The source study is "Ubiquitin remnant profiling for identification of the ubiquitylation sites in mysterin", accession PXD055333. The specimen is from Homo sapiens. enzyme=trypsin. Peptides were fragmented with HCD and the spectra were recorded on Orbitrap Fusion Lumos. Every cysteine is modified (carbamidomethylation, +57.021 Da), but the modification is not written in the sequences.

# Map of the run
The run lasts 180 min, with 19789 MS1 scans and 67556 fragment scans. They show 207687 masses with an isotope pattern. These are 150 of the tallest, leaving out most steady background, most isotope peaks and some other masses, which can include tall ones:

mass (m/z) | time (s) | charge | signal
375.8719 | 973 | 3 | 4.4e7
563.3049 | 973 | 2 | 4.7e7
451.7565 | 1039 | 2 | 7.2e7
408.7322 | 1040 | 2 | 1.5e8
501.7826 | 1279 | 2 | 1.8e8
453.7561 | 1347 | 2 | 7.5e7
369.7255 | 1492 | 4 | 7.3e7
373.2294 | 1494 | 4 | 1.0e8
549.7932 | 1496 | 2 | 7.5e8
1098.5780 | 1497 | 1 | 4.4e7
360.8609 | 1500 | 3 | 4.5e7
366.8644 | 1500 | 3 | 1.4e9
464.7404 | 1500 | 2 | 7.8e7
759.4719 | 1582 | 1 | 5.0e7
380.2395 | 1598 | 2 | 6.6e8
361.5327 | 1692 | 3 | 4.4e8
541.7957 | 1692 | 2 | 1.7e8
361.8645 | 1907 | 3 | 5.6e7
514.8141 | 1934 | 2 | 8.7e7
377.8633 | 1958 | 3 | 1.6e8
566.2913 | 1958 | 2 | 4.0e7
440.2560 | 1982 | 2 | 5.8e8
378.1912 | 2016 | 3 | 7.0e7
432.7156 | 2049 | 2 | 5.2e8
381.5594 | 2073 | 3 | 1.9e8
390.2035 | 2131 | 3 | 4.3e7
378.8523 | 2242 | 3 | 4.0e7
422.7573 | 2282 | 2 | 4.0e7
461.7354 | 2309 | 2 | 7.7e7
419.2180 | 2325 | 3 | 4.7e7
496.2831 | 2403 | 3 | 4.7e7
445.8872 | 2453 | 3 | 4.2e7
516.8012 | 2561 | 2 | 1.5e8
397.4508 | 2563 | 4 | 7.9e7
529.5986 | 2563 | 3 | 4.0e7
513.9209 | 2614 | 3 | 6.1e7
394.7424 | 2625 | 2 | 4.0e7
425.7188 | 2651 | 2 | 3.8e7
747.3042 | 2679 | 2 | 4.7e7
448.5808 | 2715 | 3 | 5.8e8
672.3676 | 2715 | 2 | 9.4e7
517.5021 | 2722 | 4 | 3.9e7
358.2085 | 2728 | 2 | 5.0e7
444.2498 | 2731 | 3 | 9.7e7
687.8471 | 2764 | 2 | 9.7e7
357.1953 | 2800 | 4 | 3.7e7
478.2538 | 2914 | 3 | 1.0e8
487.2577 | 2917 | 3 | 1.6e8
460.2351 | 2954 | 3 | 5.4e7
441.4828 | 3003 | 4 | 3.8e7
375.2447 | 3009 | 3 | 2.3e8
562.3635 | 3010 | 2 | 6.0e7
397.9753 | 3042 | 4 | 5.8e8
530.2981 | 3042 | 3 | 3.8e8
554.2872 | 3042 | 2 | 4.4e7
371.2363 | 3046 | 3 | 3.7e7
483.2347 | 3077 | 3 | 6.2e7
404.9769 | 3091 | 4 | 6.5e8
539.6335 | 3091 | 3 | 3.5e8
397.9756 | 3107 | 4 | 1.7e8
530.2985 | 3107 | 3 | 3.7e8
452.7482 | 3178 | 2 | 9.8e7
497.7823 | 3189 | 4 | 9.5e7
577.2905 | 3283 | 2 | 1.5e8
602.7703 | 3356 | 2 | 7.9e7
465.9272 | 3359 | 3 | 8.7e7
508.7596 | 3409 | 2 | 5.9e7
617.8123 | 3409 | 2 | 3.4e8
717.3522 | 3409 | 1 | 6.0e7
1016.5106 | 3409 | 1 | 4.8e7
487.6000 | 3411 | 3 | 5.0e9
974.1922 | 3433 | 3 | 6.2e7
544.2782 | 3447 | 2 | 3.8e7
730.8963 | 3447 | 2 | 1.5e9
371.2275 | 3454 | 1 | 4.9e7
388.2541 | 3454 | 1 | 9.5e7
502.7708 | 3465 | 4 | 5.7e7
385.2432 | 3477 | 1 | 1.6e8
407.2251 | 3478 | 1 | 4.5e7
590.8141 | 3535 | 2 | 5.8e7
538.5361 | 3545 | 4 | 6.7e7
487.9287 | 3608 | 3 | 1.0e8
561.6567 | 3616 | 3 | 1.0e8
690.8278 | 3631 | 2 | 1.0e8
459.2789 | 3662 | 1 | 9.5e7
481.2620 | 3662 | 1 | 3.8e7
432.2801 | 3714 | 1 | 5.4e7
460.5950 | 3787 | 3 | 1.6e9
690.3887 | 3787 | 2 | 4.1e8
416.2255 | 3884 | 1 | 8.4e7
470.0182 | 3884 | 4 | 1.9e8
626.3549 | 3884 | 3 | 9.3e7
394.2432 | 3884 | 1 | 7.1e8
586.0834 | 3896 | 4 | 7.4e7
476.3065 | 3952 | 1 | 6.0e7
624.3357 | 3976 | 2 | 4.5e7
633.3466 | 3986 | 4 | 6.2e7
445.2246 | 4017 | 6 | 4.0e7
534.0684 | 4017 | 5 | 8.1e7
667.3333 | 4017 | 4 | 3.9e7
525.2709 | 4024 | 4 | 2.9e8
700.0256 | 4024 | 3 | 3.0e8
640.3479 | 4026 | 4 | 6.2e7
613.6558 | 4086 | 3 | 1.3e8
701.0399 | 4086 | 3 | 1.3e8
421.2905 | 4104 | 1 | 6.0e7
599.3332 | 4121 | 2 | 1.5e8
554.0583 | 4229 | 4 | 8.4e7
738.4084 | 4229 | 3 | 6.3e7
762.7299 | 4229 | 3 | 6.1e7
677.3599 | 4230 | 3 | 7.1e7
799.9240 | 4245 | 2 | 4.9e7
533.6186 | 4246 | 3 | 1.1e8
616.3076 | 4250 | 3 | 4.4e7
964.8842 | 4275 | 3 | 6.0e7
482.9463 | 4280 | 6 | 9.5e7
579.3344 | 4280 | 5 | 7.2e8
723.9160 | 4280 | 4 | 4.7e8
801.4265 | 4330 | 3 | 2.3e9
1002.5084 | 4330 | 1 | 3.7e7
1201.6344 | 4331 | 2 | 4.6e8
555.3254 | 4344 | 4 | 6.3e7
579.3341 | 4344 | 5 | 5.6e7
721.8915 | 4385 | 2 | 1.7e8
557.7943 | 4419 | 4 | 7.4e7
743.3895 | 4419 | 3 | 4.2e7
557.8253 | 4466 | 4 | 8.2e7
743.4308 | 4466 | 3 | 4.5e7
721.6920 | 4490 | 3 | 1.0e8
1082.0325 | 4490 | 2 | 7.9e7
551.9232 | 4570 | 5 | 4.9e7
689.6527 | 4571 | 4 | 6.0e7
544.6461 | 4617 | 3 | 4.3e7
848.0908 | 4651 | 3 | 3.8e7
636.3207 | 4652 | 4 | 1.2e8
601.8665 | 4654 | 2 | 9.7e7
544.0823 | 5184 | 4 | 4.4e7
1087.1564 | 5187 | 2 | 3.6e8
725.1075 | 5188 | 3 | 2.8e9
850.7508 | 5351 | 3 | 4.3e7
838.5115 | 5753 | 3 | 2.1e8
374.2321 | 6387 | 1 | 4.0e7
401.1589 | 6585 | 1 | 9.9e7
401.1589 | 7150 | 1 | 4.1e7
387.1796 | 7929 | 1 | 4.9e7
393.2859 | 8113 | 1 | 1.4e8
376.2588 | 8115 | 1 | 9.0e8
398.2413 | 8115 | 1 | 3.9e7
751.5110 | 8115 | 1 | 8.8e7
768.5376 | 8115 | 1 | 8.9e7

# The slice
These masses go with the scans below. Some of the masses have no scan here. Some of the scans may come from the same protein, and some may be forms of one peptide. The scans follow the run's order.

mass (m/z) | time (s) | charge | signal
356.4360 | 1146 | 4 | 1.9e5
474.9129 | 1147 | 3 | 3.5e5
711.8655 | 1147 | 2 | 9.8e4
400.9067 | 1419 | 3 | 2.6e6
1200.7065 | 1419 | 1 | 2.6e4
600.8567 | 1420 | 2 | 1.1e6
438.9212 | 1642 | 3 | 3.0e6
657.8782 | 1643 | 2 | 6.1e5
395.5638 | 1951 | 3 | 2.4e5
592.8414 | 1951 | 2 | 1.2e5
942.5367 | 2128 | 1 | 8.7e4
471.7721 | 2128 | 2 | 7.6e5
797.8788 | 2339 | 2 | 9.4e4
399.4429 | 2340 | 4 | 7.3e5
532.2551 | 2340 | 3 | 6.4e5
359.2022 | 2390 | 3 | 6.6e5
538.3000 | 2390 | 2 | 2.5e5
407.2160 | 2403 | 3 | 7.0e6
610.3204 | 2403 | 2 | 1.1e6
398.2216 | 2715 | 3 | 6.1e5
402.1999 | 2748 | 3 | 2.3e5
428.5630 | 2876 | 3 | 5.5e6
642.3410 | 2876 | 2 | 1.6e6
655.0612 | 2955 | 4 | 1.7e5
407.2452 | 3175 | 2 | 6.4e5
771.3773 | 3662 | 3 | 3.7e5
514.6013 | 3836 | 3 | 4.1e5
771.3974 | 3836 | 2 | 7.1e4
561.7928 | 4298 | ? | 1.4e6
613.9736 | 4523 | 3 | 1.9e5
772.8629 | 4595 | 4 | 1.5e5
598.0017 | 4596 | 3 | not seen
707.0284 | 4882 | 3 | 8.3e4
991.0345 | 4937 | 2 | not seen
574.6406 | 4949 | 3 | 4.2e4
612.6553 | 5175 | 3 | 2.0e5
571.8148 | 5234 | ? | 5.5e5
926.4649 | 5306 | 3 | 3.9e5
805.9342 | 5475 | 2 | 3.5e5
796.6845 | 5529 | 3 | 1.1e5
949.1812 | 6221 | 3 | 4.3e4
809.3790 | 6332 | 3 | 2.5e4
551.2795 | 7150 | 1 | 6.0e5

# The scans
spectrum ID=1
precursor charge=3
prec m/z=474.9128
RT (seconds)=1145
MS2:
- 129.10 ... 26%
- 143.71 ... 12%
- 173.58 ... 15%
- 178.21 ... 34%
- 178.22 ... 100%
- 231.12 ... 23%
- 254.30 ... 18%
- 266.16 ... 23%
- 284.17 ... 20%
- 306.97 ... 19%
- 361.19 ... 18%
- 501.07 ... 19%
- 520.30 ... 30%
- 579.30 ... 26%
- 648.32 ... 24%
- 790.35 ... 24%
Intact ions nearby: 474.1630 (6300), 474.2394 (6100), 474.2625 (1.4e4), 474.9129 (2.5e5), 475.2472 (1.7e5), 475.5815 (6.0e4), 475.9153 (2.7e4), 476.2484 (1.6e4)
Proposed peptide: KHHEEEIVHHK
Assignment confidence: 0.90
Could also be: none in contention
Interpreted peaks:
129.10 → y1-H2O
266.16 → b2
284.17 → y2
520.30 → y4
790.35 → b6

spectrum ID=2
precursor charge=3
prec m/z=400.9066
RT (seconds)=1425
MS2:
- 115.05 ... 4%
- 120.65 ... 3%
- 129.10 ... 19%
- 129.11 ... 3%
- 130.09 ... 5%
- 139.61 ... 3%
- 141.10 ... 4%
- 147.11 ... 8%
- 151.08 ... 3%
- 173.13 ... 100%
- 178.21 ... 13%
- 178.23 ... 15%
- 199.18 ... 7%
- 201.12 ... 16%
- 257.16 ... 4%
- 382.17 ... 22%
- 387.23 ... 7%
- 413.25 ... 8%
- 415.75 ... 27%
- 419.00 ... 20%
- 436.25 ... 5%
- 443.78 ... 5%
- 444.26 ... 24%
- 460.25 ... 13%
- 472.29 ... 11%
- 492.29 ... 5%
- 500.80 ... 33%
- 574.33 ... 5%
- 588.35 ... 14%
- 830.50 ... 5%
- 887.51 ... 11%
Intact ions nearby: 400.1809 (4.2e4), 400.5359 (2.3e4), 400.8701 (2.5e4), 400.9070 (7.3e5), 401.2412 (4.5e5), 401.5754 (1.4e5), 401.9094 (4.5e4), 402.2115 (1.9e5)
Proposed peptide: SLIGK[GG]KGQQK
Assignment confidence: 0.95
Could also be: none in contention
Interpreted peaks:
129.10 → y1-H2O
130.09 → y1-NH3
147.11 → y1
173.13 → a2
201.12 → b2
257.16 → y2-H2O
413.25 → int(IGK[GG])
415.75 → y6++
444.26 → y7++
460.25 → y4
492.29 → y8-NH3++
500.80 → y8++
588.35 → y5
830.50 → y6
887.51 → y7

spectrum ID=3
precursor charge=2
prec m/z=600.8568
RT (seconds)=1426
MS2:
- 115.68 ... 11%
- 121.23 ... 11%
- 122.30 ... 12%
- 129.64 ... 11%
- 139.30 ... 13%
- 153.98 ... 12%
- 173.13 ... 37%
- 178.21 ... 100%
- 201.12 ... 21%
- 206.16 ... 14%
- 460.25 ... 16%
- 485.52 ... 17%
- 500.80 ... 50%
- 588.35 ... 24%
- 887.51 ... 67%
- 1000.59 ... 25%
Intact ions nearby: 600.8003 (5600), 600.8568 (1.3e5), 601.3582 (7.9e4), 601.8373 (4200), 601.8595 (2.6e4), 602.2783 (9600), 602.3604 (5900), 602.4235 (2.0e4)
The same neutral mass as scan 2, in a different charge state and at about the same time. Recurring here: that scan's b2, y4, y5, y7 and y8++.
Proposed peptide: SLIGK[GG]KGQQK
Assignment confidence: 0.85
Could also be: none in contention
Interpreted peaks:
173.13 → a2
201.12 → b2
460.25 → y4
500.80 → y8++
588.35 → y5
887.51 → y7
1000.59 → y8

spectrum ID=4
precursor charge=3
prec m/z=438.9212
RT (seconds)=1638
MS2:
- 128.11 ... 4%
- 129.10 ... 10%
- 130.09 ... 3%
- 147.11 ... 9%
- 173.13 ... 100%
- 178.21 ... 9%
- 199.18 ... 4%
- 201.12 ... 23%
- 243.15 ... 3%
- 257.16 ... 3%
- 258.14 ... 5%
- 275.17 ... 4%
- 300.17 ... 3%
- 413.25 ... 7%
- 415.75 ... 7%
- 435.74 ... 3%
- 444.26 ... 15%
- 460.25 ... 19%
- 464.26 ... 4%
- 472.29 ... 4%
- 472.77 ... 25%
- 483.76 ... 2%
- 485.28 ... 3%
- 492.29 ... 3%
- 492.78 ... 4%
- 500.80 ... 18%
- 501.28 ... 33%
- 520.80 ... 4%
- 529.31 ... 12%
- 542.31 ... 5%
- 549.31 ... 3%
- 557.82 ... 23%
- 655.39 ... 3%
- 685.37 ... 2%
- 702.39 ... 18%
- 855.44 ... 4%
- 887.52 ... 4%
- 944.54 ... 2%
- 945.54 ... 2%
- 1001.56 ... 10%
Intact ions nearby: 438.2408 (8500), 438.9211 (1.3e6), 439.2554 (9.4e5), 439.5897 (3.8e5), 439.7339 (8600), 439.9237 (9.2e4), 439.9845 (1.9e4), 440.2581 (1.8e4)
Compared with scan 3, this peptide measures about 114.04 Da heavier. The peaks in common include scan 3's b2 and y4. Shifted by that mass, divided by the ion's charge: scan 3's y5 to 702.39, y7 to 1001.56, y8++ to 557.82.
Proposed peptide: SLIGK[GG]K[GG]GQQK
Assignment confidence: 0.85
Could also be: none in contention
Interpreted peaks:
129.10 → y1-H2O
130.09 → y1-NH3
147.11 → y1
173.13 → a2
201.12 → b2
257.16 → y2-H2O
258.14 → y2-NH3
275.17 → y2
300.17 → int(GK[GG])
413.25 → int(IGK[GG])
460.25 → y4
464.26 → y6-NH3++
472.77 → y6++
485.28 → int(K[GG]K[GG])
492.78 → y7-NH3++
501.28 → y7++
520.80 → b8++
542.31 → int(GK[GG]K[GG])
549.31 → y8-NH3++
557.82 → y8++
655.39 → int(IGK[GG]K[GG])
685.37 → y5-NH3
702.39 → y5
944.54 → y6
945.54 → y6 isotope
1001.56 → y7

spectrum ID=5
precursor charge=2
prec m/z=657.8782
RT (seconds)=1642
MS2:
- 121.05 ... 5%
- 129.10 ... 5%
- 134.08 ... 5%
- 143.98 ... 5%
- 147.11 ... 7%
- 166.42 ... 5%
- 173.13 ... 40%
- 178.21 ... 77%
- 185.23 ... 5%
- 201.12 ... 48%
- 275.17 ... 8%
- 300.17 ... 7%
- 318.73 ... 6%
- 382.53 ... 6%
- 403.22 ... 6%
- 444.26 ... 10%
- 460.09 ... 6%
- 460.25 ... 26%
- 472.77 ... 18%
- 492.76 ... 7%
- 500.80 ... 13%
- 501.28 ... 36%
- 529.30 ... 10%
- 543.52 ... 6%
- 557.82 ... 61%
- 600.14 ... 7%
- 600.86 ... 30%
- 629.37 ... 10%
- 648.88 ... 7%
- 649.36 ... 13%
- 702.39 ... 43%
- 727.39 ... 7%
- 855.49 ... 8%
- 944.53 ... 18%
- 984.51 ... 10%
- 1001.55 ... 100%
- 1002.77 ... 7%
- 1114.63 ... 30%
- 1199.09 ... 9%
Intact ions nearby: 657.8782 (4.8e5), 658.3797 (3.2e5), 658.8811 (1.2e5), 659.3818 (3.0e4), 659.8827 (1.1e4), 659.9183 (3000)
Same neutral mass as scan 4, at another charge and at about the same time. Shared peaks include scan 4's y2, y4, y5, y6, y6++, y7, y7++ and y8++.
Proposed peptide: SLIGK[GG]K[GG]GQQK
Assignment confidence: 0.90
Could also be: none in contention
Interpreted peaks:
129.10 → y1-H2O
147.11 → y1
173.13 → a2
201.12 → b2
275.17 → y2
300.17 → int(GK[GG])
460.25 → y4
472.77 → y6++
492.76 → y7-NH3++
501.28 → y7++
557.82 → y8++
648.88 → parent-H2O++
649.36 → parent-NH3++
702.39 → y5
944.53 → y6
984.51 → y7-NH3
1001.55 → y7
1114.63 → y8

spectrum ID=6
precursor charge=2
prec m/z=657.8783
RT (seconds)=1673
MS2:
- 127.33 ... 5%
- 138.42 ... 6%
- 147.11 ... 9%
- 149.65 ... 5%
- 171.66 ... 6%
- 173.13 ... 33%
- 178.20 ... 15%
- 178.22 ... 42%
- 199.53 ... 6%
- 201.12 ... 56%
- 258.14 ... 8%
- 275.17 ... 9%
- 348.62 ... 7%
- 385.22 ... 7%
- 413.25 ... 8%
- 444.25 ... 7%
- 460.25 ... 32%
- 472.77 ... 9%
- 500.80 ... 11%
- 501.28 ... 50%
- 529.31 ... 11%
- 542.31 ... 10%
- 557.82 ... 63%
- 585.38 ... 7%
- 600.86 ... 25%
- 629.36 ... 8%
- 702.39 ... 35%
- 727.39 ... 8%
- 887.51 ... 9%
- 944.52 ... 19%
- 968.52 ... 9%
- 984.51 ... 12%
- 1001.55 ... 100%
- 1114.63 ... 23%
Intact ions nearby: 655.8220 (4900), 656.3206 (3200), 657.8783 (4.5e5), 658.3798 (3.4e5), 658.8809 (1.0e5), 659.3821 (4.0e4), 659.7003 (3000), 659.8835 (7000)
The same precursor as scan 5. The peaks in common include scan 5's y4, y5, y6, y6++, y7, y7++, y8 and y8++.
Proposed peptide: SLIGK[GG]K[GG]GQQK
Assignment confidence: 0.90
Could also be: none in contention
Interpreted peaks:
147.11 → y1
173.13 → a2
201.12 → b2
258.14 → y2-NH3
275.17 → y2
385.22 → y3-H2O
413.25 → int(IGK[GG])
460.25 → y4
472.77 → y6++
501.28 → y7++
542.31 → int(GK[GG]K[GG])
557.82 → y8++
702.39 → y5
944.52 → y6
984.51 → y7-NH3
1001.55 → y7
1114.63 → y8

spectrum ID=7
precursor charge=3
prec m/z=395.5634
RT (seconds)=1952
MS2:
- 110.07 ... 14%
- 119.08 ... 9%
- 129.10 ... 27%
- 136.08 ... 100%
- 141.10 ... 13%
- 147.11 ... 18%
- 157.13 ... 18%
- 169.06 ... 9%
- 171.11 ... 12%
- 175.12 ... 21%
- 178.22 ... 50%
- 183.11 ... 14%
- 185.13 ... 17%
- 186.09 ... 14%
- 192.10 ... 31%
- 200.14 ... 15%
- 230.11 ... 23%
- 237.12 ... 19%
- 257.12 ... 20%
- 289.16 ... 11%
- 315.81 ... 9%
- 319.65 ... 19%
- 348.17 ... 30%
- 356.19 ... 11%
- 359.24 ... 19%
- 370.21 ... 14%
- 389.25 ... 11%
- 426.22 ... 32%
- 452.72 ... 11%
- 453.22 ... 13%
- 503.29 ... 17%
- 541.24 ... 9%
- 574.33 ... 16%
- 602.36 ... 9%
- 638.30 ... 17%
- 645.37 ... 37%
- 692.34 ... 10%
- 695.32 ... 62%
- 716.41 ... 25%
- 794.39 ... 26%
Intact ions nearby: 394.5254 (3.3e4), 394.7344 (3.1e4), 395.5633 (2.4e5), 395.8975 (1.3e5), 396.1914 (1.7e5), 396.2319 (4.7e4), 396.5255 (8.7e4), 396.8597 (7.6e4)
Proposed peptide: IAGQVAAANK[GG]K
Assignment confidence: 0.99
Could also be: none in contention
Interpreted peaks:
129.10 → y1-H2O
147.11 → y1
157.13 → a2
185.13 → b2
257.12 → int(AGQ)
356.19 → int(AGQV)
370.21 → b4
389.25 → y2
503.29 → y3
574.33 → y4
645.37 → y5
716.41 → y6

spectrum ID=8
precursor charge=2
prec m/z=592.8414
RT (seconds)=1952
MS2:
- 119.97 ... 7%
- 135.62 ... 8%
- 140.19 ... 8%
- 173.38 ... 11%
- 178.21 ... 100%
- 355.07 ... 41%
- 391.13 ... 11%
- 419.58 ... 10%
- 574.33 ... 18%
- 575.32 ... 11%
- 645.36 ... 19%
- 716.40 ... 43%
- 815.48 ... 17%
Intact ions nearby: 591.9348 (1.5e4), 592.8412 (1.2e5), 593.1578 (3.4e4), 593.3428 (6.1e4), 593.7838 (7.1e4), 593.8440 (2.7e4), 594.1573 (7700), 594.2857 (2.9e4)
Same neutral mass as scan 7, at another charge and at about the same time. Shared peaks include that scan's y4, y5 and y6.
Proposed peptide: IAGQVAAANK[GG]K
Assignment confidence: 0.65
Could also be: IAGQVAAANKK[GG], 0.25
Interpreted peaks (best match):
574.33 → y4
645.36 → y5
716.40 → y6
815.48 → y7

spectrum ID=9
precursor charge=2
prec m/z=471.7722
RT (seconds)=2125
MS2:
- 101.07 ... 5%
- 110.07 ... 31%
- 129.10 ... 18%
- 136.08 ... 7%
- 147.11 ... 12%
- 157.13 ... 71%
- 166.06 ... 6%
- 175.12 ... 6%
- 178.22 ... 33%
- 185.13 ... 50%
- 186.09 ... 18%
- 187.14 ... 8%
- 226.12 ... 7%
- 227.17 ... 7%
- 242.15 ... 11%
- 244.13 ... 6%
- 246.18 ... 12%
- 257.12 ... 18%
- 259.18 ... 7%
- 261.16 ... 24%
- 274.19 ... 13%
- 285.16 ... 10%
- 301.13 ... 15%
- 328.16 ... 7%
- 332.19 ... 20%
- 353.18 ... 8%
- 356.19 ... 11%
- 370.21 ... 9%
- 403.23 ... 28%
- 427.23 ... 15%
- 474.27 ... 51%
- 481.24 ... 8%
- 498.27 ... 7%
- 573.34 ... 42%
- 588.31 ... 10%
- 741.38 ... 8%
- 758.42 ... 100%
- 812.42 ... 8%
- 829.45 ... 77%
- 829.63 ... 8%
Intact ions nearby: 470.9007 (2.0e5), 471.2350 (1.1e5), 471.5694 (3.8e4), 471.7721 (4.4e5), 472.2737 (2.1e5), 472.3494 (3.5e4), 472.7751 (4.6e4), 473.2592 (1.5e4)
Compared with scan 7, the neutral mass is about 242.14 Da lighter. Shared peaks include scan 7's b2, b4 and y1. Shifted by that mass: that scan's y3 to 261.16 (y2 here), y4 to 332.19 (y3 here), y5 to 403.23 (y4 here), y6 to 474.27 (y5 here).
Proposed peptide: IAGQVAAANK
Assignment confidence: 0.99
Could also be: none in contention
Interpreted peaks:
101.07 → immonium Q
129.10 → y1-H2O
147.11 → y1
157.13 → a2
185.13 → b2
186.09 → int(GQ)
242.15 → b3
244.13 → y2-NH3
257.12 → int(AGQ)
261.16 → y2
285.16 → int(GQV)
328.16 → int(AAAN)
332.19 → y3
353.18 → b4-NH3
356.19 → int(AGQV)
370.21 → b4
403.23 → y4
474.27 → y5
573.34 → y6
741.38 → y8-NH3
758.42 → y8
812.42 → y9-NH3
829.45 → y9

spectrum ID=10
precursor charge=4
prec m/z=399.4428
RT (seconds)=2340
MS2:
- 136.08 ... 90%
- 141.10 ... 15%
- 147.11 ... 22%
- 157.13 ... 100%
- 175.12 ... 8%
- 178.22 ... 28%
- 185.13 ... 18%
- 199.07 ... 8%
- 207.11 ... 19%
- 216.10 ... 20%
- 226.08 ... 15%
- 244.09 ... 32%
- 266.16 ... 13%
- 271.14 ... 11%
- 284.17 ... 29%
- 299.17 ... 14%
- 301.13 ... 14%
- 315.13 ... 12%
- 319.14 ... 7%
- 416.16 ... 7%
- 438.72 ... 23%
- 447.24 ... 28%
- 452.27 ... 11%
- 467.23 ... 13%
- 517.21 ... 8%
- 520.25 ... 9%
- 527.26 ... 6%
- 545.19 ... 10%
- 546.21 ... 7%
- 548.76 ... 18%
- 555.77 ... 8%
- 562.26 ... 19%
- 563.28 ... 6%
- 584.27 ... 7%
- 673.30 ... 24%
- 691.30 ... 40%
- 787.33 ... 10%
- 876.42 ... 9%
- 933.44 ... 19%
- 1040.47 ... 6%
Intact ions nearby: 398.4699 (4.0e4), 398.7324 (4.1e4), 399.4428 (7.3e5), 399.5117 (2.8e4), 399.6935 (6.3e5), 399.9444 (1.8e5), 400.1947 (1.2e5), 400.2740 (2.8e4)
Proposed peptide: AINEAYK[GG]EDYHK
Assignment confidence: 0.99
Could also be: none in contention
Interpreted peaks:
136.08 → immonium Y
147.11 → y1
157.13 → a2
185.13 → b2
216.10 → int(NE-CO)
226.08 → int(NE-H2O)
244.09 → int(NE)
266.16 → y2-H2O
284.17 → y2
299.17 → b3
301.13 → int(YH)
315.13 → int(NEA)
416.16 → int(DYH)
447.24 → y3
467.23 → y6++
548.76 → y7++
562.26 → y4
584.27 → y8++
673.30 → y5-H2O
691.30 → y5
933.44 → y6

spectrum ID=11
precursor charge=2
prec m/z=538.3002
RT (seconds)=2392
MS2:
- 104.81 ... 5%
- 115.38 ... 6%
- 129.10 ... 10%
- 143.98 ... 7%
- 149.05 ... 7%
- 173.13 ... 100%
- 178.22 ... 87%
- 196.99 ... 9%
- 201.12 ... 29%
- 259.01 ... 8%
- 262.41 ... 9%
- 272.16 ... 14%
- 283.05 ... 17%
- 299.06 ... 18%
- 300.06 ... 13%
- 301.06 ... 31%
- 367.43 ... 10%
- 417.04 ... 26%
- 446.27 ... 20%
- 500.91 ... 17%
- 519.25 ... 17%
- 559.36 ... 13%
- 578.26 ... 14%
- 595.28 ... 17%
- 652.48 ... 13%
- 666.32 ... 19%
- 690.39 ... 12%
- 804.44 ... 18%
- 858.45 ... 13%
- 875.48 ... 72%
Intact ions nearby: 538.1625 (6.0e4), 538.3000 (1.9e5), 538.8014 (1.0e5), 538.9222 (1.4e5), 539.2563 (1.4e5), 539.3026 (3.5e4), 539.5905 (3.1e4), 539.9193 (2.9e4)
Proposed peptide: TVANMIK[GG]GK
Assignment confidence: 0.95
Could also be: none in contention
Interpreted peaks:
129.10 → y1-H2O
173.13 → a2
201.12 → b2
272.16 → b3
446.27 → y3
559.36 → y4
690.39 → y5
804.44 → y6
858.45 → y7-NH3
875.48 → y7

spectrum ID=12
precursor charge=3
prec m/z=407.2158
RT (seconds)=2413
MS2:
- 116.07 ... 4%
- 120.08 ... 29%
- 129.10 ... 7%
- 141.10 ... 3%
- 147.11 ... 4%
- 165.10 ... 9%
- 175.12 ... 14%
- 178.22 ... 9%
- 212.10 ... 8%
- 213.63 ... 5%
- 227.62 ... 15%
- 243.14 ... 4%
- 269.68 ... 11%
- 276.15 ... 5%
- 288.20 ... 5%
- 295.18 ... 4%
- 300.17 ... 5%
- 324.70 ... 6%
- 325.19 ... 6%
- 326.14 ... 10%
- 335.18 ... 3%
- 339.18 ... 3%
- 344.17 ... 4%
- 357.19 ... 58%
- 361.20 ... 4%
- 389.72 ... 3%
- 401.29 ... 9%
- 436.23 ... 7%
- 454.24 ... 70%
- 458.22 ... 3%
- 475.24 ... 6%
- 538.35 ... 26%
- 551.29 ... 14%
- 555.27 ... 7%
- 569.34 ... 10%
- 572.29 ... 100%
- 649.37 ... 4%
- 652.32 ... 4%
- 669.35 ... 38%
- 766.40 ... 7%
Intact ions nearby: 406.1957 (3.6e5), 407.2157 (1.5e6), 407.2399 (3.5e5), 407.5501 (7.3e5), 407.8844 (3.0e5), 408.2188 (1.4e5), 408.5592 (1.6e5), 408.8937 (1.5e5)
Proposed peptide: K[GG]GGPPPPNWR
Assignment confidence: 0.99
Could also be: none in contention
Interpreted peaks:
175.12 → y1
212.10 → int(PN)
227.62 → b4++
276.15 → b5++
300.17 → b2
335.18 → y5++
339.18 → b3-H2O
344.17 → y2-NH3
357.19 → b3
361.20 → y2
436.23 → b4-H2O
454.24 → b4
458.22 → y3-NH3
475.24 → y3
551.29 → b5
555.27 → y4-NH3
572.29 → y4
652.32 → y5-NH3
669.35 → y5
766.40 → y6

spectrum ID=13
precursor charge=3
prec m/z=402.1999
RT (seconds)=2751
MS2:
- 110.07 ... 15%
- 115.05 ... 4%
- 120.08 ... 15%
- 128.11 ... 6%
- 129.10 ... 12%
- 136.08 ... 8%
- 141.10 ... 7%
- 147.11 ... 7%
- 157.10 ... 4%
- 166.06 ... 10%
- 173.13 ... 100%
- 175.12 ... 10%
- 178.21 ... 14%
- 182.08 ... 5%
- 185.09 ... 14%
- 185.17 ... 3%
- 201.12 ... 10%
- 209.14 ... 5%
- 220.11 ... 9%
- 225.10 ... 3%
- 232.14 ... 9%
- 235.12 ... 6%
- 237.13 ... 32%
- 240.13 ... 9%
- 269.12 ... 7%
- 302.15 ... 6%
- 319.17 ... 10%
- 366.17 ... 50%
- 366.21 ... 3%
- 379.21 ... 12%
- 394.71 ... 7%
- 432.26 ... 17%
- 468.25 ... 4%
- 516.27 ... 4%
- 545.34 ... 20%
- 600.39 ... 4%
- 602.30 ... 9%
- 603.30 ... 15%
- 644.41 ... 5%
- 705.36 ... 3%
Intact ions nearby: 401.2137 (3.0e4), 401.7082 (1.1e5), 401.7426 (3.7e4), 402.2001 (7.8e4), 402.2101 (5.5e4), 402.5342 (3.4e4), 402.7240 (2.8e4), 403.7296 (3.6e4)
Proposed peptide: [Gln->pyro-Glu]-QTFK[GG]SHFGR
Assignment confidence: 0.99
Could also be: none in contention
Interpreted peaks:
110.07 → immonium H
120.08 → immonium F
175.12 → y1
185.09 → a2
232.14 → y2
302.15 → y5++
379.21 → y3
516.27 → y4
602.30 → b4
603.30 → y5

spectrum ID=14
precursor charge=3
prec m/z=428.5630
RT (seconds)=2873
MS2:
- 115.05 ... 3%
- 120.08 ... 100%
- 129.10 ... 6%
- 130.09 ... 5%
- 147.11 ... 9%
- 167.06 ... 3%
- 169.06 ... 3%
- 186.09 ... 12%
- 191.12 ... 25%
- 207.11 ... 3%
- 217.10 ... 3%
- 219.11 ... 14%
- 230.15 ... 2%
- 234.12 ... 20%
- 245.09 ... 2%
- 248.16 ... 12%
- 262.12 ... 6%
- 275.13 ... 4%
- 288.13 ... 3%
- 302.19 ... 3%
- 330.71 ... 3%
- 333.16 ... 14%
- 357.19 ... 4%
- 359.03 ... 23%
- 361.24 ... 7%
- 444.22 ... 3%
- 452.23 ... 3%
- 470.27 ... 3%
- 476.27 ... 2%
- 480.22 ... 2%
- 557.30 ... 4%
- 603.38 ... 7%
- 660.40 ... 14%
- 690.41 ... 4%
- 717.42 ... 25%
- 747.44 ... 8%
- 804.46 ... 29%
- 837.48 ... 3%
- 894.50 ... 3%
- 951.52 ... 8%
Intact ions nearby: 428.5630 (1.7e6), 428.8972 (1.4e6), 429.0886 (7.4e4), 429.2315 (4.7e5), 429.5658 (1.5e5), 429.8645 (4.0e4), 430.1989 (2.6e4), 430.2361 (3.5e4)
Proposed peptide: FANFSGGK[GG]ITK
Assignment confidence: 0.99
Could also be: none in contention
Interpreted peaks:
115.05 → int(GG)
120.08 → immonium F
129.10 → y1-H2O
130.09 → y1-NH3
147.11 → y1
186.09 → int(AN)
191.12 → a2
219.11 → b2
230.15 → y2-H2O
234.12 → int(NF-CO)
248.16 → y2
262.12 → int(NF)
302.19 → y4++
330.71 → y5++
333.16 → b3
357.19 → int(GGK[GG])
361.24 → y3
444.22 → int(SGGK[GG])
452.23 → a4
470.27 → int(GGK[GG]I)
476.27 → y8++
480.22 → b4
603.38 → y4
660.40 → y5
717.42 → y6
804.46 → y7
951.52 → y8

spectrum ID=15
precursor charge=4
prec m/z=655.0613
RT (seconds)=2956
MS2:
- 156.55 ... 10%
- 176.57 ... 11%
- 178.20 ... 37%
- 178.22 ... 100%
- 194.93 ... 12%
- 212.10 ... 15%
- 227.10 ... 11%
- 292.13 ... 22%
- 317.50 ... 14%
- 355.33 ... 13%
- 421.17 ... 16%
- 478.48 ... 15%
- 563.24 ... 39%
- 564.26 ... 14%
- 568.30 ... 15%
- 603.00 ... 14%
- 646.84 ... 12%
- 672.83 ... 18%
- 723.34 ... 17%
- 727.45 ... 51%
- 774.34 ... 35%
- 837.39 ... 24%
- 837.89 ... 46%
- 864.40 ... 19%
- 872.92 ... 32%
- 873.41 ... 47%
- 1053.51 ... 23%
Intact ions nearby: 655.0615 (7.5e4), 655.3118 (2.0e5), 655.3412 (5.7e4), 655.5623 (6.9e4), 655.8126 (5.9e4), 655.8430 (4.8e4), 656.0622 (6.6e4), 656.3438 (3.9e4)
Proposed peptide: YQEAAPNVANNTGPHAASCFGAK[GG]K
Assignment confidence: 0.80
Could also be: YQEAAPNVANNTGPHAASCFGAKK[GG], 0.10
Interpreted peaks (best match):
212.10 → int(PN)
292.13 → b2
421.17 → b3
563.24 → b5
672.83 → y12++
723.34 → y13++
774.34 → b7
837.39 → y15++
837.89 → y15++ isotope
864.40 → y16-NH3++
872.92 → y16++
873.41 → b8
1053.51 → y9

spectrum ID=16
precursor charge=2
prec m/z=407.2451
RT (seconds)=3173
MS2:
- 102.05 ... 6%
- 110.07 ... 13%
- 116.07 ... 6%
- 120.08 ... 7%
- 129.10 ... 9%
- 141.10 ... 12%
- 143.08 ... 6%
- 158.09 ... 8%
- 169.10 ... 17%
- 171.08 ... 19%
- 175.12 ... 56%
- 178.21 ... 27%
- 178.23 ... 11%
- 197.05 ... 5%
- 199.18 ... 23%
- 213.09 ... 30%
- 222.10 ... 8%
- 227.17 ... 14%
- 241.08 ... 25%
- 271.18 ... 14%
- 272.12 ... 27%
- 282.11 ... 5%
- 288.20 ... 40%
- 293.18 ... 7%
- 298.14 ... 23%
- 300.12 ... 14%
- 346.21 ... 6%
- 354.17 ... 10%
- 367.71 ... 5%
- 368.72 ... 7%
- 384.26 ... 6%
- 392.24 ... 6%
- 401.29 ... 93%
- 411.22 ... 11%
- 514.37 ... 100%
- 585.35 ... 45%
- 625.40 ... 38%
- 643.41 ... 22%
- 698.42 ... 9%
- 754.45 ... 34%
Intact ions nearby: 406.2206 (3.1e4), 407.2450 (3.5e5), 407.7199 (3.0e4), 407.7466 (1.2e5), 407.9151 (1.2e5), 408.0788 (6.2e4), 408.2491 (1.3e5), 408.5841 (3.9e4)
Proposed peptide: [Gln->pyro-Glu]-QTSLILR
Assignment confidence: 0.40
Could also be: PVSELIR, 0.05
Interpreted peaks (best match):
158.09 → y1-NH3
175.12 → y1
199.18 → int(LI-CO)
213.09 → b2
227.17 → int(LI)
271.18 → y2-NH3
272.12 → a3
282.11 → b3-H2O
288.20 → y2
300.12 → b3
384.26 → y3-NH3
401.29 → y3
514.37 → y4

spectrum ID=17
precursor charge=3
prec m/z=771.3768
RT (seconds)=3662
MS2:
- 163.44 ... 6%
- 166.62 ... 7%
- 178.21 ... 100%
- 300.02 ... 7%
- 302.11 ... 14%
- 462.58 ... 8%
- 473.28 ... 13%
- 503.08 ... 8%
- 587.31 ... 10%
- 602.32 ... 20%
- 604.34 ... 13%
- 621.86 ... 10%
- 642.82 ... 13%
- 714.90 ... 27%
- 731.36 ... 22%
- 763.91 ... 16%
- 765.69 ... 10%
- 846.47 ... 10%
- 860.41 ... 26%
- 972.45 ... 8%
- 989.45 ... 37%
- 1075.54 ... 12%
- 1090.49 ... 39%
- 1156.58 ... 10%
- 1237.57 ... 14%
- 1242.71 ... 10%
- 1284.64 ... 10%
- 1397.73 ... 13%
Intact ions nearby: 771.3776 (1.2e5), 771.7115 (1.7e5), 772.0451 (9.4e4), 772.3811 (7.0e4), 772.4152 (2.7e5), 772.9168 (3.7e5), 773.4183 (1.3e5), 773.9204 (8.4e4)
Proposed peptide: KTFNIK[GG]NDFTEEEEAQVR
Assignment confidence: 0.99
Could also be: none in contention
Interpreted peaks:
473.28 → y4
587.31 → b5-NH3
602.32 → y5
604.34 → b5
731.36 → y6
765.69 → parent-NH3+++
846.47 → b6
860.41 → y7
989.45 → y8
1075.54 → b8
1090.49 → y9
1237.57 → y10

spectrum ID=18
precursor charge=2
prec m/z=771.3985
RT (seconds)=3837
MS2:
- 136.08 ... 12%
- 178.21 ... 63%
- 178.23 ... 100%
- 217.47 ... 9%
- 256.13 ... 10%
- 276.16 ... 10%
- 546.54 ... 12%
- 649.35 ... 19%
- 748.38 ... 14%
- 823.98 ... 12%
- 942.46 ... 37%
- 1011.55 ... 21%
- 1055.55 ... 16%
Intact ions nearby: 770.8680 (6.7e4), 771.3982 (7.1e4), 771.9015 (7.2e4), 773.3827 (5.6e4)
Proposed peptide: [Gln->pyro-Glu]-QLYVLGHEAMK[GG]R
Assignment confidence: 0.90
Could also be: none in contention
Interpreted peaks:
136.08 → immonium Y
748.38 → y5
942.46 → y7
1055.55 → y8

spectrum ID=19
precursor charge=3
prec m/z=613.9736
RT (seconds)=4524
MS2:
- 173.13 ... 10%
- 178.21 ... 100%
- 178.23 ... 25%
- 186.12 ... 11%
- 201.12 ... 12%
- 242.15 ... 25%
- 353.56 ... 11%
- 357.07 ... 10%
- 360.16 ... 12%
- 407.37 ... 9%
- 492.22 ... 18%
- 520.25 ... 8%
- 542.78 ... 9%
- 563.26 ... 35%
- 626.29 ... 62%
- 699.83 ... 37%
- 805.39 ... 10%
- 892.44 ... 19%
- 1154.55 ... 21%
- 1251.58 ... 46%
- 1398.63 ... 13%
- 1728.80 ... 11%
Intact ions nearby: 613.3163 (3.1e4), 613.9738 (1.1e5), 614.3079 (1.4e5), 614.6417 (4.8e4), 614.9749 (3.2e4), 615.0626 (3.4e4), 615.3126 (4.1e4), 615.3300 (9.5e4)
Proposed peptide: LQSIFPDFSK[GG]AGMER
Assignment confidence: 0.99
Could also be: none in contention
Interpreted peaks:
173.13 → int(SI-CO)
201.12 → int(SI)
242.15 → b2
360.16 → int(FPD)
492.22 → y4
520.25 → y8++
563.26 → y5
626.29 → y10++
699.83 → y11++
805.39 → y6
892.44 → y7
1251.58 → y10
1398.63 → y11

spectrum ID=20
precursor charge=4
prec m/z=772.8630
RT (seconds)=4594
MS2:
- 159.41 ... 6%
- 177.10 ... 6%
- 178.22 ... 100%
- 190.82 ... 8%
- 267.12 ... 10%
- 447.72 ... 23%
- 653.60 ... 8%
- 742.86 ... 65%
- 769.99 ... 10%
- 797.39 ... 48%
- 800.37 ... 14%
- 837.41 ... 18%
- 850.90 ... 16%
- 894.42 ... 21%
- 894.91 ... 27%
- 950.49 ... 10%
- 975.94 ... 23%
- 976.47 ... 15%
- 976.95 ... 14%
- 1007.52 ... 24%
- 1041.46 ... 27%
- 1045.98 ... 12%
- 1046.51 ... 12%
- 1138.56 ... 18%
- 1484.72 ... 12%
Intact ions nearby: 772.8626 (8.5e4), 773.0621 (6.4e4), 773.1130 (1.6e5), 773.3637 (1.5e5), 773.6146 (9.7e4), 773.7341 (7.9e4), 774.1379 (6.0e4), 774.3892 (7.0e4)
Proposed peptide: YK[GG]VEYPIMYSTDPENGHIFNCIQR
Assignment confidence: 0.90
Could also be: none in contention
Interpreted peaks:
447.72 → b6++
742.86 → y12++
797.39 → b5
800.37 → y13++
837.41 → y6
850.90 → y14++
950.49 → y7
975.94 → y16++
1007.52 → b7
1041.46 → y17++
1138.56 → b8
1484.72 → y12

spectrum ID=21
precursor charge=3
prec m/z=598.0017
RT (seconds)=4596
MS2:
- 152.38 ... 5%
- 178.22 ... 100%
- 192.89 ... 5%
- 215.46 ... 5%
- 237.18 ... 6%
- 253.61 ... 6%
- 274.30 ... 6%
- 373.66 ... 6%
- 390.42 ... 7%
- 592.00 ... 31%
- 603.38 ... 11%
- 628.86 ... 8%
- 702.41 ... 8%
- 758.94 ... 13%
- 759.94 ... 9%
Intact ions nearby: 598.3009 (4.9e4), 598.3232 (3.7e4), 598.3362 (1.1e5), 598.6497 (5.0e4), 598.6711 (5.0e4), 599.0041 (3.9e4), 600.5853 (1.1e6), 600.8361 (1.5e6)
Proposed peptide: QFLFRPWDVTK[GG]LK
Assignment confidence: 0.75
Could also be: QFLFRPWDVTKLK[GG], 0.15
Interpreted peaks (best match):
592.00 → parent-H2O+++
603.38 → y4
628.86 → y9++
702.41 → y10++
758.94 → y11++

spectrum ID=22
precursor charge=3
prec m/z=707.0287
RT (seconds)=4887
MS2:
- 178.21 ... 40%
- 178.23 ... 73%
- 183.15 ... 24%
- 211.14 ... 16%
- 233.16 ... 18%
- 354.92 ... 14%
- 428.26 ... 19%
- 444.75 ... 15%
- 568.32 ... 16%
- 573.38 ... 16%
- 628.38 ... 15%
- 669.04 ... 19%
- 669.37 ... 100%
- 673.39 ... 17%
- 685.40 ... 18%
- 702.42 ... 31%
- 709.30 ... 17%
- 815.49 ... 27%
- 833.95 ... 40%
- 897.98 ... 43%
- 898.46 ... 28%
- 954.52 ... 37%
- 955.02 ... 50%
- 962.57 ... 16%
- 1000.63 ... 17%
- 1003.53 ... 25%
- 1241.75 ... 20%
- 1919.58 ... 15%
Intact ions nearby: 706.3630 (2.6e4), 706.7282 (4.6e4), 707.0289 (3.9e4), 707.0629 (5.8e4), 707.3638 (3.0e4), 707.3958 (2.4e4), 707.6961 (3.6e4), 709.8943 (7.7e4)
Proposed peptide: AM[Oxidation]EGAGTDEK[GG]ALIEILATR
Assignment confidence: 0.60
Could also be: none in contention
Interpreted peaks:
573.38 → y5
685.40 → y6-NH3
702.42 → y6
815.49 → y7
1241.75 → y10

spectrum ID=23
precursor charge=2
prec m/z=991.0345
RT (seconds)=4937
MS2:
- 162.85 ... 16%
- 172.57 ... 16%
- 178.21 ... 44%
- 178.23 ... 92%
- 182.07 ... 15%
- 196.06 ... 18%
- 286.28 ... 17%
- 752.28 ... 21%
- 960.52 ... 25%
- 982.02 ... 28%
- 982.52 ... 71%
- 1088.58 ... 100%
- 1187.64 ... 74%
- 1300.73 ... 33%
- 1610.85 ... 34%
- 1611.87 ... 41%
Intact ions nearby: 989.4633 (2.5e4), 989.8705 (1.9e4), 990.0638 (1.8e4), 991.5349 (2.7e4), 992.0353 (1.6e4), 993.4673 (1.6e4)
Proposed peptide: QK[GG]YFLVGAGAIGCELLK
Assignment confidence: 0.90
Could also be: none in contention
Interpreted peaks:
960.52 → y9
982.02 → parent-H2O++
982.52 → parent-NH3++
1088.58 → y11
1187.64 → y12
1300.73 → y13
1610.85 → y15
1611.87 → y15 isotope

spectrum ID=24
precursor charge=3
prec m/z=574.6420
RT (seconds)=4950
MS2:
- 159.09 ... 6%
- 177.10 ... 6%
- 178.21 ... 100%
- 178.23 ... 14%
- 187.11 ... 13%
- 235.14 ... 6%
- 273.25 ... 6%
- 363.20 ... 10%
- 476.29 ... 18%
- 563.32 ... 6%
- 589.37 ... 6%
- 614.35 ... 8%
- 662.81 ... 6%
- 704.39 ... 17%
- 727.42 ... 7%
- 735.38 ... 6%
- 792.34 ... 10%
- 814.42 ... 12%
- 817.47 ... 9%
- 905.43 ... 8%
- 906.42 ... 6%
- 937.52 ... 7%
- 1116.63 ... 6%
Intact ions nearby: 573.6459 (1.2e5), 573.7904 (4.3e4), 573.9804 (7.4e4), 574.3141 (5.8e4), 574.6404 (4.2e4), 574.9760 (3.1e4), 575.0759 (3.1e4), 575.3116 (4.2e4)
Proposed peptide: GFGSDKEAILDIITSR
Assignment confidence: 0.90
Could also be: none in contention
Interpreted peaks:
177.10 → a2
363.20 → y3
476.29 → y4
589.37 → y5
704.39 → y6
792.34 → b8
817.47 → y7
905.43 → b9

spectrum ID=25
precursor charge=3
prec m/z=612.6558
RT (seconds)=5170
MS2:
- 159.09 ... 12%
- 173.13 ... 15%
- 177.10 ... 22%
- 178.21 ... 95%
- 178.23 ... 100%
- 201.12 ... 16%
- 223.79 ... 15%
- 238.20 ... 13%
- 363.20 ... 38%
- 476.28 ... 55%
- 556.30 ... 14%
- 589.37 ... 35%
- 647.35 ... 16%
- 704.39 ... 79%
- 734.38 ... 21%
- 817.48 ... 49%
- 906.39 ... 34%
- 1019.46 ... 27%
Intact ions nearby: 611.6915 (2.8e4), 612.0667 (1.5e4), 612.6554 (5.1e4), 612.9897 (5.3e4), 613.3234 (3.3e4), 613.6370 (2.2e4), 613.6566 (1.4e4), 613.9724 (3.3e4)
Against scan 24, the neutral mass is about 114.04 Da heavier. Shared peaks include scan 24's y3, y4, y5, y6 and y7. Moved by the same mass: scan 24's b8 to 906.39.
Proposed peptide: GFGSDK[GG]EAILDIITSR
Assignment confidence: 0.90
Could also be: none in contention
Interpreted peaks:
177.10 → a2
363.20 → y3
476.28 → y4
589.37 → y5
704.39 → y6
817.48 → y7
906.39 → b8

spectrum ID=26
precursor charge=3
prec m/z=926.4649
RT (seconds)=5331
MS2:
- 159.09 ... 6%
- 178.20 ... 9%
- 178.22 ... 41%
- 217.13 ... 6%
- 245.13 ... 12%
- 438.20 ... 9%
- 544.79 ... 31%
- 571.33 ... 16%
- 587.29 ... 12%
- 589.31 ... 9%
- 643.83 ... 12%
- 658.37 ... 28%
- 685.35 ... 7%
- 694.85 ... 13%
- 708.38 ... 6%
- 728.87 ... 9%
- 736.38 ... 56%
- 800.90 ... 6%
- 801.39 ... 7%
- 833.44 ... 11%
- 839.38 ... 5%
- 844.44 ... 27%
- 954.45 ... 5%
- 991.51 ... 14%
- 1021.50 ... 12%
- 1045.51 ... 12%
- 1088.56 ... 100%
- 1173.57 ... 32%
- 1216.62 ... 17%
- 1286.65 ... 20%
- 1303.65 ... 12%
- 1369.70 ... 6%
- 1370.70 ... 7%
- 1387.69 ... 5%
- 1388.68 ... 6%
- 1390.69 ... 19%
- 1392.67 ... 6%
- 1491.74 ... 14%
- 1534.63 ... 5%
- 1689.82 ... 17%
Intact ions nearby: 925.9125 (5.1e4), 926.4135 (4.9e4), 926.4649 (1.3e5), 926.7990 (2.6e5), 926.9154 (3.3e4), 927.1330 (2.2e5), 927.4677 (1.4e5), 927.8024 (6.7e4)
Proposed peptide: [Gln->pyro-Glu]-QLLHNFPPDQLTSSGAPFWSGPK[GG]R
Assignment confidence: 0.99
Could also be: none in contention
Interpreted peaks:
159.09 → immonium W
245.13 → int(FP)
438.20 → int(PPDQ)
544.79 → y8++
571.33 → y4
587.29 → b10++
589.31 → b5
643.83 → b11++
658.37 → y5
685.35 → b12-H2O++
708.38 → a6
728.87 → b13-H2O++
736.38 → b6
800.90 → b15-H2O++
801.39 → b15-NH3++
833.44 → b7
844.44 → y6
991.51 → y7
1021.50 → y18++
1045.51 → b9
1088.56 → y8
1173.57 → b10
1216.62 → y10
1286.65 → b11
1303.65 → y11
1369.70 → b12-H2O
1370.70 → b12-H2O isotope
1387.69 → b12
1388.68 → b12 isotope
1390.69 → y12
1491.74 → y13
1689.82 → b16

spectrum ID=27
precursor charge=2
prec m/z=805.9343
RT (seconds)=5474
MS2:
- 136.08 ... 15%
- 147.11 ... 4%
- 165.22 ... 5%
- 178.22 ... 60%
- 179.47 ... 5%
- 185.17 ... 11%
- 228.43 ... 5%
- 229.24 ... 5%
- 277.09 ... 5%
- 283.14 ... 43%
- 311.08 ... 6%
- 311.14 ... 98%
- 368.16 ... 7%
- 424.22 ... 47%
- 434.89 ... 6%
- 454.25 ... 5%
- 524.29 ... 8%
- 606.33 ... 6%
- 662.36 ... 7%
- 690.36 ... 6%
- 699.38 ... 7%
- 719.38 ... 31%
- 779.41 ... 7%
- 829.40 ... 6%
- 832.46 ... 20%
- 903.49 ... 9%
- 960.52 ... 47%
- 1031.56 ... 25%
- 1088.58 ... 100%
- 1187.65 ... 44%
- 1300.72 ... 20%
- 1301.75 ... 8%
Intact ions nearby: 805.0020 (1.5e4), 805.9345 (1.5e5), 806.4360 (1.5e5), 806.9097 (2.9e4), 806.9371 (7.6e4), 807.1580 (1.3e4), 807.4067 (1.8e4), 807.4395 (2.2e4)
Against scan 23, this peptide measures about 370.20 Da lighter. The peaks in common include that scan's y9, y11, y12 and y13.
Proposed peptide: YFLVGAGAIGCELLK
Assignment confidence: 0.99
Could also be: none in contention
Interpreted peaks:
136.08 → immonium Y
147.11 → y1
283.14 → a2
311.14 → b2
424.22 → b3
662.36 → y5
690.36 → b7-H2O
719.38 → y6
779.41 → b8
832.46 → y7
903.49 → y8
960.52 → y9
1031.56 → y10
1088.58 → y11
1187.65 → y12
1300.72 → y13

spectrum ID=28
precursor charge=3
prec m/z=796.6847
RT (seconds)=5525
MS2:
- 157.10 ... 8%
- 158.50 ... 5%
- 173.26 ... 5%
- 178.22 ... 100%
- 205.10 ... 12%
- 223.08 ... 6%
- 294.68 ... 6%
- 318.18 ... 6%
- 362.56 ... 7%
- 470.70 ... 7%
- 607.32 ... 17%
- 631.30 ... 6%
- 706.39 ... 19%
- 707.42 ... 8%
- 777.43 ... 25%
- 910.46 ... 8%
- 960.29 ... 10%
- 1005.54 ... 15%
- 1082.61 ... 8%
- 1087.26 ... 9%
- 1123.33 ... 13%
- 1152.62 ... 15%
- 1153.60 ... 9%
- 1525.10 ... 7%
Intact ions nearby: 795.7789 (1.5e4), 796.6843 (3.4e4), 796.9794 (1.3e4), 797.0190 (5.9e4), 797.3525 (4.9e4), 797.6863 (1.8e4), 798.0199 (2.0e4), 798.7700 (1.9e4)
Proposed peptide: TMCECYDYLFDIAVSMK[GG]K
Assignment confidence: 0.85
Could also be: TMCECYDYLFDIAVSMKK[GG], 0.05
Interpreted peaks (best match):
205.10 → a2
607.32 → y4
706.39 → y5
777.43 → y6
960.29 → b7
1005.54 → y8
1123.33 → b8
1152.62 → y9

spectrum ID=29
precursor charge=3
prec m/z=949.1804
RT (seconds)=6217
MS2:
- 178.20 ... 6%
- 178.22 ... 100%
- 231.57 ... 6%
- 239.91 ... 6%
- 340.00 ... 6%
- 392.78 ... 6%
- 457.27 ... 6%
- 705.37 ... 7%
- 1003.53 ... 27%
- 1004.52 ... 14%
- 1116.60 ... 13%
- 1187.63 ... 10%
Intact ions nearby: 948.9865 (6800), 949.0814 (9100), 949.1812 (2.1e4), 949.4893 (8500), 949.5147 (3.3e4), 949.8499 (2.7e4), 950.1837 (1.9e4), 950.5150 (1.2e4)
Proposed peptide: K[GG]LAYVAAGDLAPINAFIGGLAAQEVMK
Assignment confidence: 0.60
Could also be: none in contention
Interpreted peaks:
705.37 → y6
1003.53 → b9
1116.60 → b10
1187.63 → b11

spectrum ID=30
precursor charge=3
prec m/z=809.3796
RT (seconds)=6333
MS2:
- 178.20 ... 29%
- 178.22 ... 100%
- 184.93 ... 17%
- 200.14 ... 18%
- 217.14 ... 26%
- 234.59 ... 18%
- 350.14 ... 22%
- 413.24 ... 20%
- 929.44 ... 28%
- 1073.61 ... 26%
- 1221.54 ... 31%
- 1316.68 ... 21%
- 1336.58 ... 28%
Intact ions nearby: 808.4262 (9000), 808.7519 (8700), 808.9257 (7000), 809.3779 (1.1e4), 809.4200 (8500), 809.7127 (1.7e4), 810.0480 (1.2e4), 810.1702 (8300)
Proposed peptide: MLDLLEDFLDYEGYK[GG]YER
Assignment confidence: 0.60
Could also be: none in contention
Interpreted peaks:
217.14 → a2
929.44 → y6
1221.54 → y8
1336.58 → y9

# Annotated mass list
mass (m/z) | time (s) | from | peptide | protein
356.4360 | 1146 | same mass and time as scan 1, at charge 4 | KHHEEEIVHHK | ATP5IF1
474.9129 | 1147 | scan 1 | KHHEEEIVHHK | ATP5IF1
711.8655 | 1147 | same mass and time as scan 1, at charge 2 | KHHEEEIVHHK | ATP5IF1
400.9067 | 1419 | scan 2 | SLIGK[GG]KGQQK | H2AZ1 (or a close relative)
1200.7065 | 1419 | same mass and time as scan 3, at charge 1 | SLIGK[GG]KGQQK | H2AZ1 (or a close relative)
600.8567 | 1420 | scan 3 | SLIGK[GG]KGQQK | H2AZ1 (or a close relative)
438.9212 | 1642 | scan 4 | SLIGK[GG]K[GG]GQQK | H2AZ1 (or a close relative)
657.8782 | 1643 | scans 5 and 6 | SLIGK[GG]K[GG]GQQK | H2AZ1 (or a close relative)
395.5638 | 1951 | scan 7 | IAGQVAAANK[GG]K | RPS19
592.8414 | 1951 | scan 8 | IAGQVAAANK[GG]K (site uncertain) | RPS19
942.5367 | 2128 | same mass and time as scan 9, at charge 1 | IAGQVAAANK | RPS19
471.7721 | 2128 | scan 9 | IAGQVAAANK | RPS19
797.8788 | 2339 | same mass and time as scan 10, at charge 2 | AINEAYK[GG]EDYHK | ANXA6
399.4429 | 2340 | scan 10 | AINEAYK[GG]EDYHK | ANXA6
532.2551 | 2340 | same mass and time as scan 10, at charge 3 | AINEAYK[GG]EDYHK | ANXA6
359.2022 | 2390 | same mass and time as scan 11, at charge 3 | TVANMIK[GG]GK | SKP1
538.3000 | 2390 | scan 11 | TVANMIK[GG]GK | SKP1
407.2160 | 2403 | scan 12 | K[GG]GGPPPPNWR | CTNND1
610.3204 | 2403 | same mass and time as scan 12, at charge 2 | K[GG]GGPPPPNWR | CTNND1
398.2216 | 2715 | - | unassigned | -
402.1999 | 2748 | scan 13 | [Gln->pyro-Glu]-QTFK[GG]SHFGR | ANXA6
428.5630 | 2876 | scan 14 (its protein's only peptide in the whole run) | FANFSGGK[GG]ITK | USP36 (rests on one peptide)
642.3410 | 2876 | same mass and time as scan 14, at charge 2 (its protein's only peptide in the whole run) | FANFSGGK[GG]ITK | USP36 (rests on one peptide)
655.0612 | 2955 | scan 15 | YQEAAPNVANNTGPHAASCFGAK[GG]K (site uncertain) | CTNND1
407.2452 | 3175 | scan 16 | [Gln->pyro-Glu]-QTSLILR (only a guess) | -
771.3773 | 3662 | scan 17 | KTFNIK[GG]NDFTEEEEAQVR | SKP1
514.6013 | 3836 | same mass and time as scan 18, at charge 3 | [Gln->pyro-Glu]-QLYVLGHEAMK[GG]R | UBA1
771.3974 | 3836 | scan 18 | [Gln->pyro-Glu]-QLYVLGHEAMK[GG]R | UBA1
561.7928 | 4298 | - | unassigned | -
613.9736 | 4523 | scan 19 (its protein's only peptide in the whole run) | LQSIFPDFSK[GG]AGMER | CD83 (rests on one peptide)
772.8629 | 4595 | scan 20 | YK[GG]VEYPIMYSTDPENGHIFNCIQR | MGST3
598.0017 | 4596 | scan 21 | QFLFRPWDVTK[GG]LK (site uncertain) | UBA1
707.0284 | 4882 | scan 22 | AM[Oxidation]EGAGTDEK[GG]ALIEILATR (uncertain) | ANXA6, if the peptide is right
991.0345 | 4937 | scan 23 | QK[GG]YFLVGAGAIGCELLK | UBA1
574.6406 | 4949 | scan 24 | GFGSDKEAILDIITSR | ANXA6
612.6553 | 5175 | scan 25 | GFGSDK[GG]EAILDIITSR | ANXA6
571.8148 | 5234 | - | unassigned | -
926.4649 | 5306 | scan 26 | [Gln->pyro-Glu]-QLLHNFPPDQLTSSGAPFWSGPK[GG]R | UBA1
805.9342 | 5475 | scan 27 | YFLVGAGAIGCELLK | UBA1
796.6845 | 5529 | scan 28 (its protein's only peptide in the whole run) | TMCECYDYLFDIAVSMK[GG]K (site uncertain) | APIP (rests on one peptide)
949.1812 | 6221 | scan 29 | K[GG]LAYVAAGDLAPINAFIGGLAAQEVMK (uncertain) | UBA1, if the peptide is right
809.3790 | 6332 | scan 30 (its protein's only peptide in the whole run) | MLDLLEDFLDYEGYK[GG]YER (uncertain) | CHD3, if the peptide is right (rests on one peptide)
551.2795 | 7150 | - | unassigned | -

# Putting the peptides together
- Scans 7, 8 and 9: 2 peptides of Small ribosomal subunit protein eS19 (RPS19, P39019). These scans cover residues 134-144 of its 145 residues.
- Scans 10, 13, 24 and 25: 3 peptides of Annexin A6 (ANXA6, P08133). These scans cover residues 35-50, 403-411 and 472-483 of its 673 residues. Scan 22 may belong here too.
- Scans 11 and 17: 2 peptides of S-phase kinase-associated protein 1 (SKP1, P63208). These scans cover residues 122-130 and 137-154 of its 163 residues.
- Scans 12 and 15: 2 peptides of Catenin delta-1 (CTNND1, O60716). These scans cover residues 355-364 and 600-623 of its 968 residues.
- Scans 18, 21, 23, 26 and 27: 5 peptides of Ubiquitin-like modifier-activating enzyme 1 (UBA1, P22314). These scans cover residues 58-69, 469-485, 516-528 and 724-747 of its 1058 residues. Scan 29 may belong here too.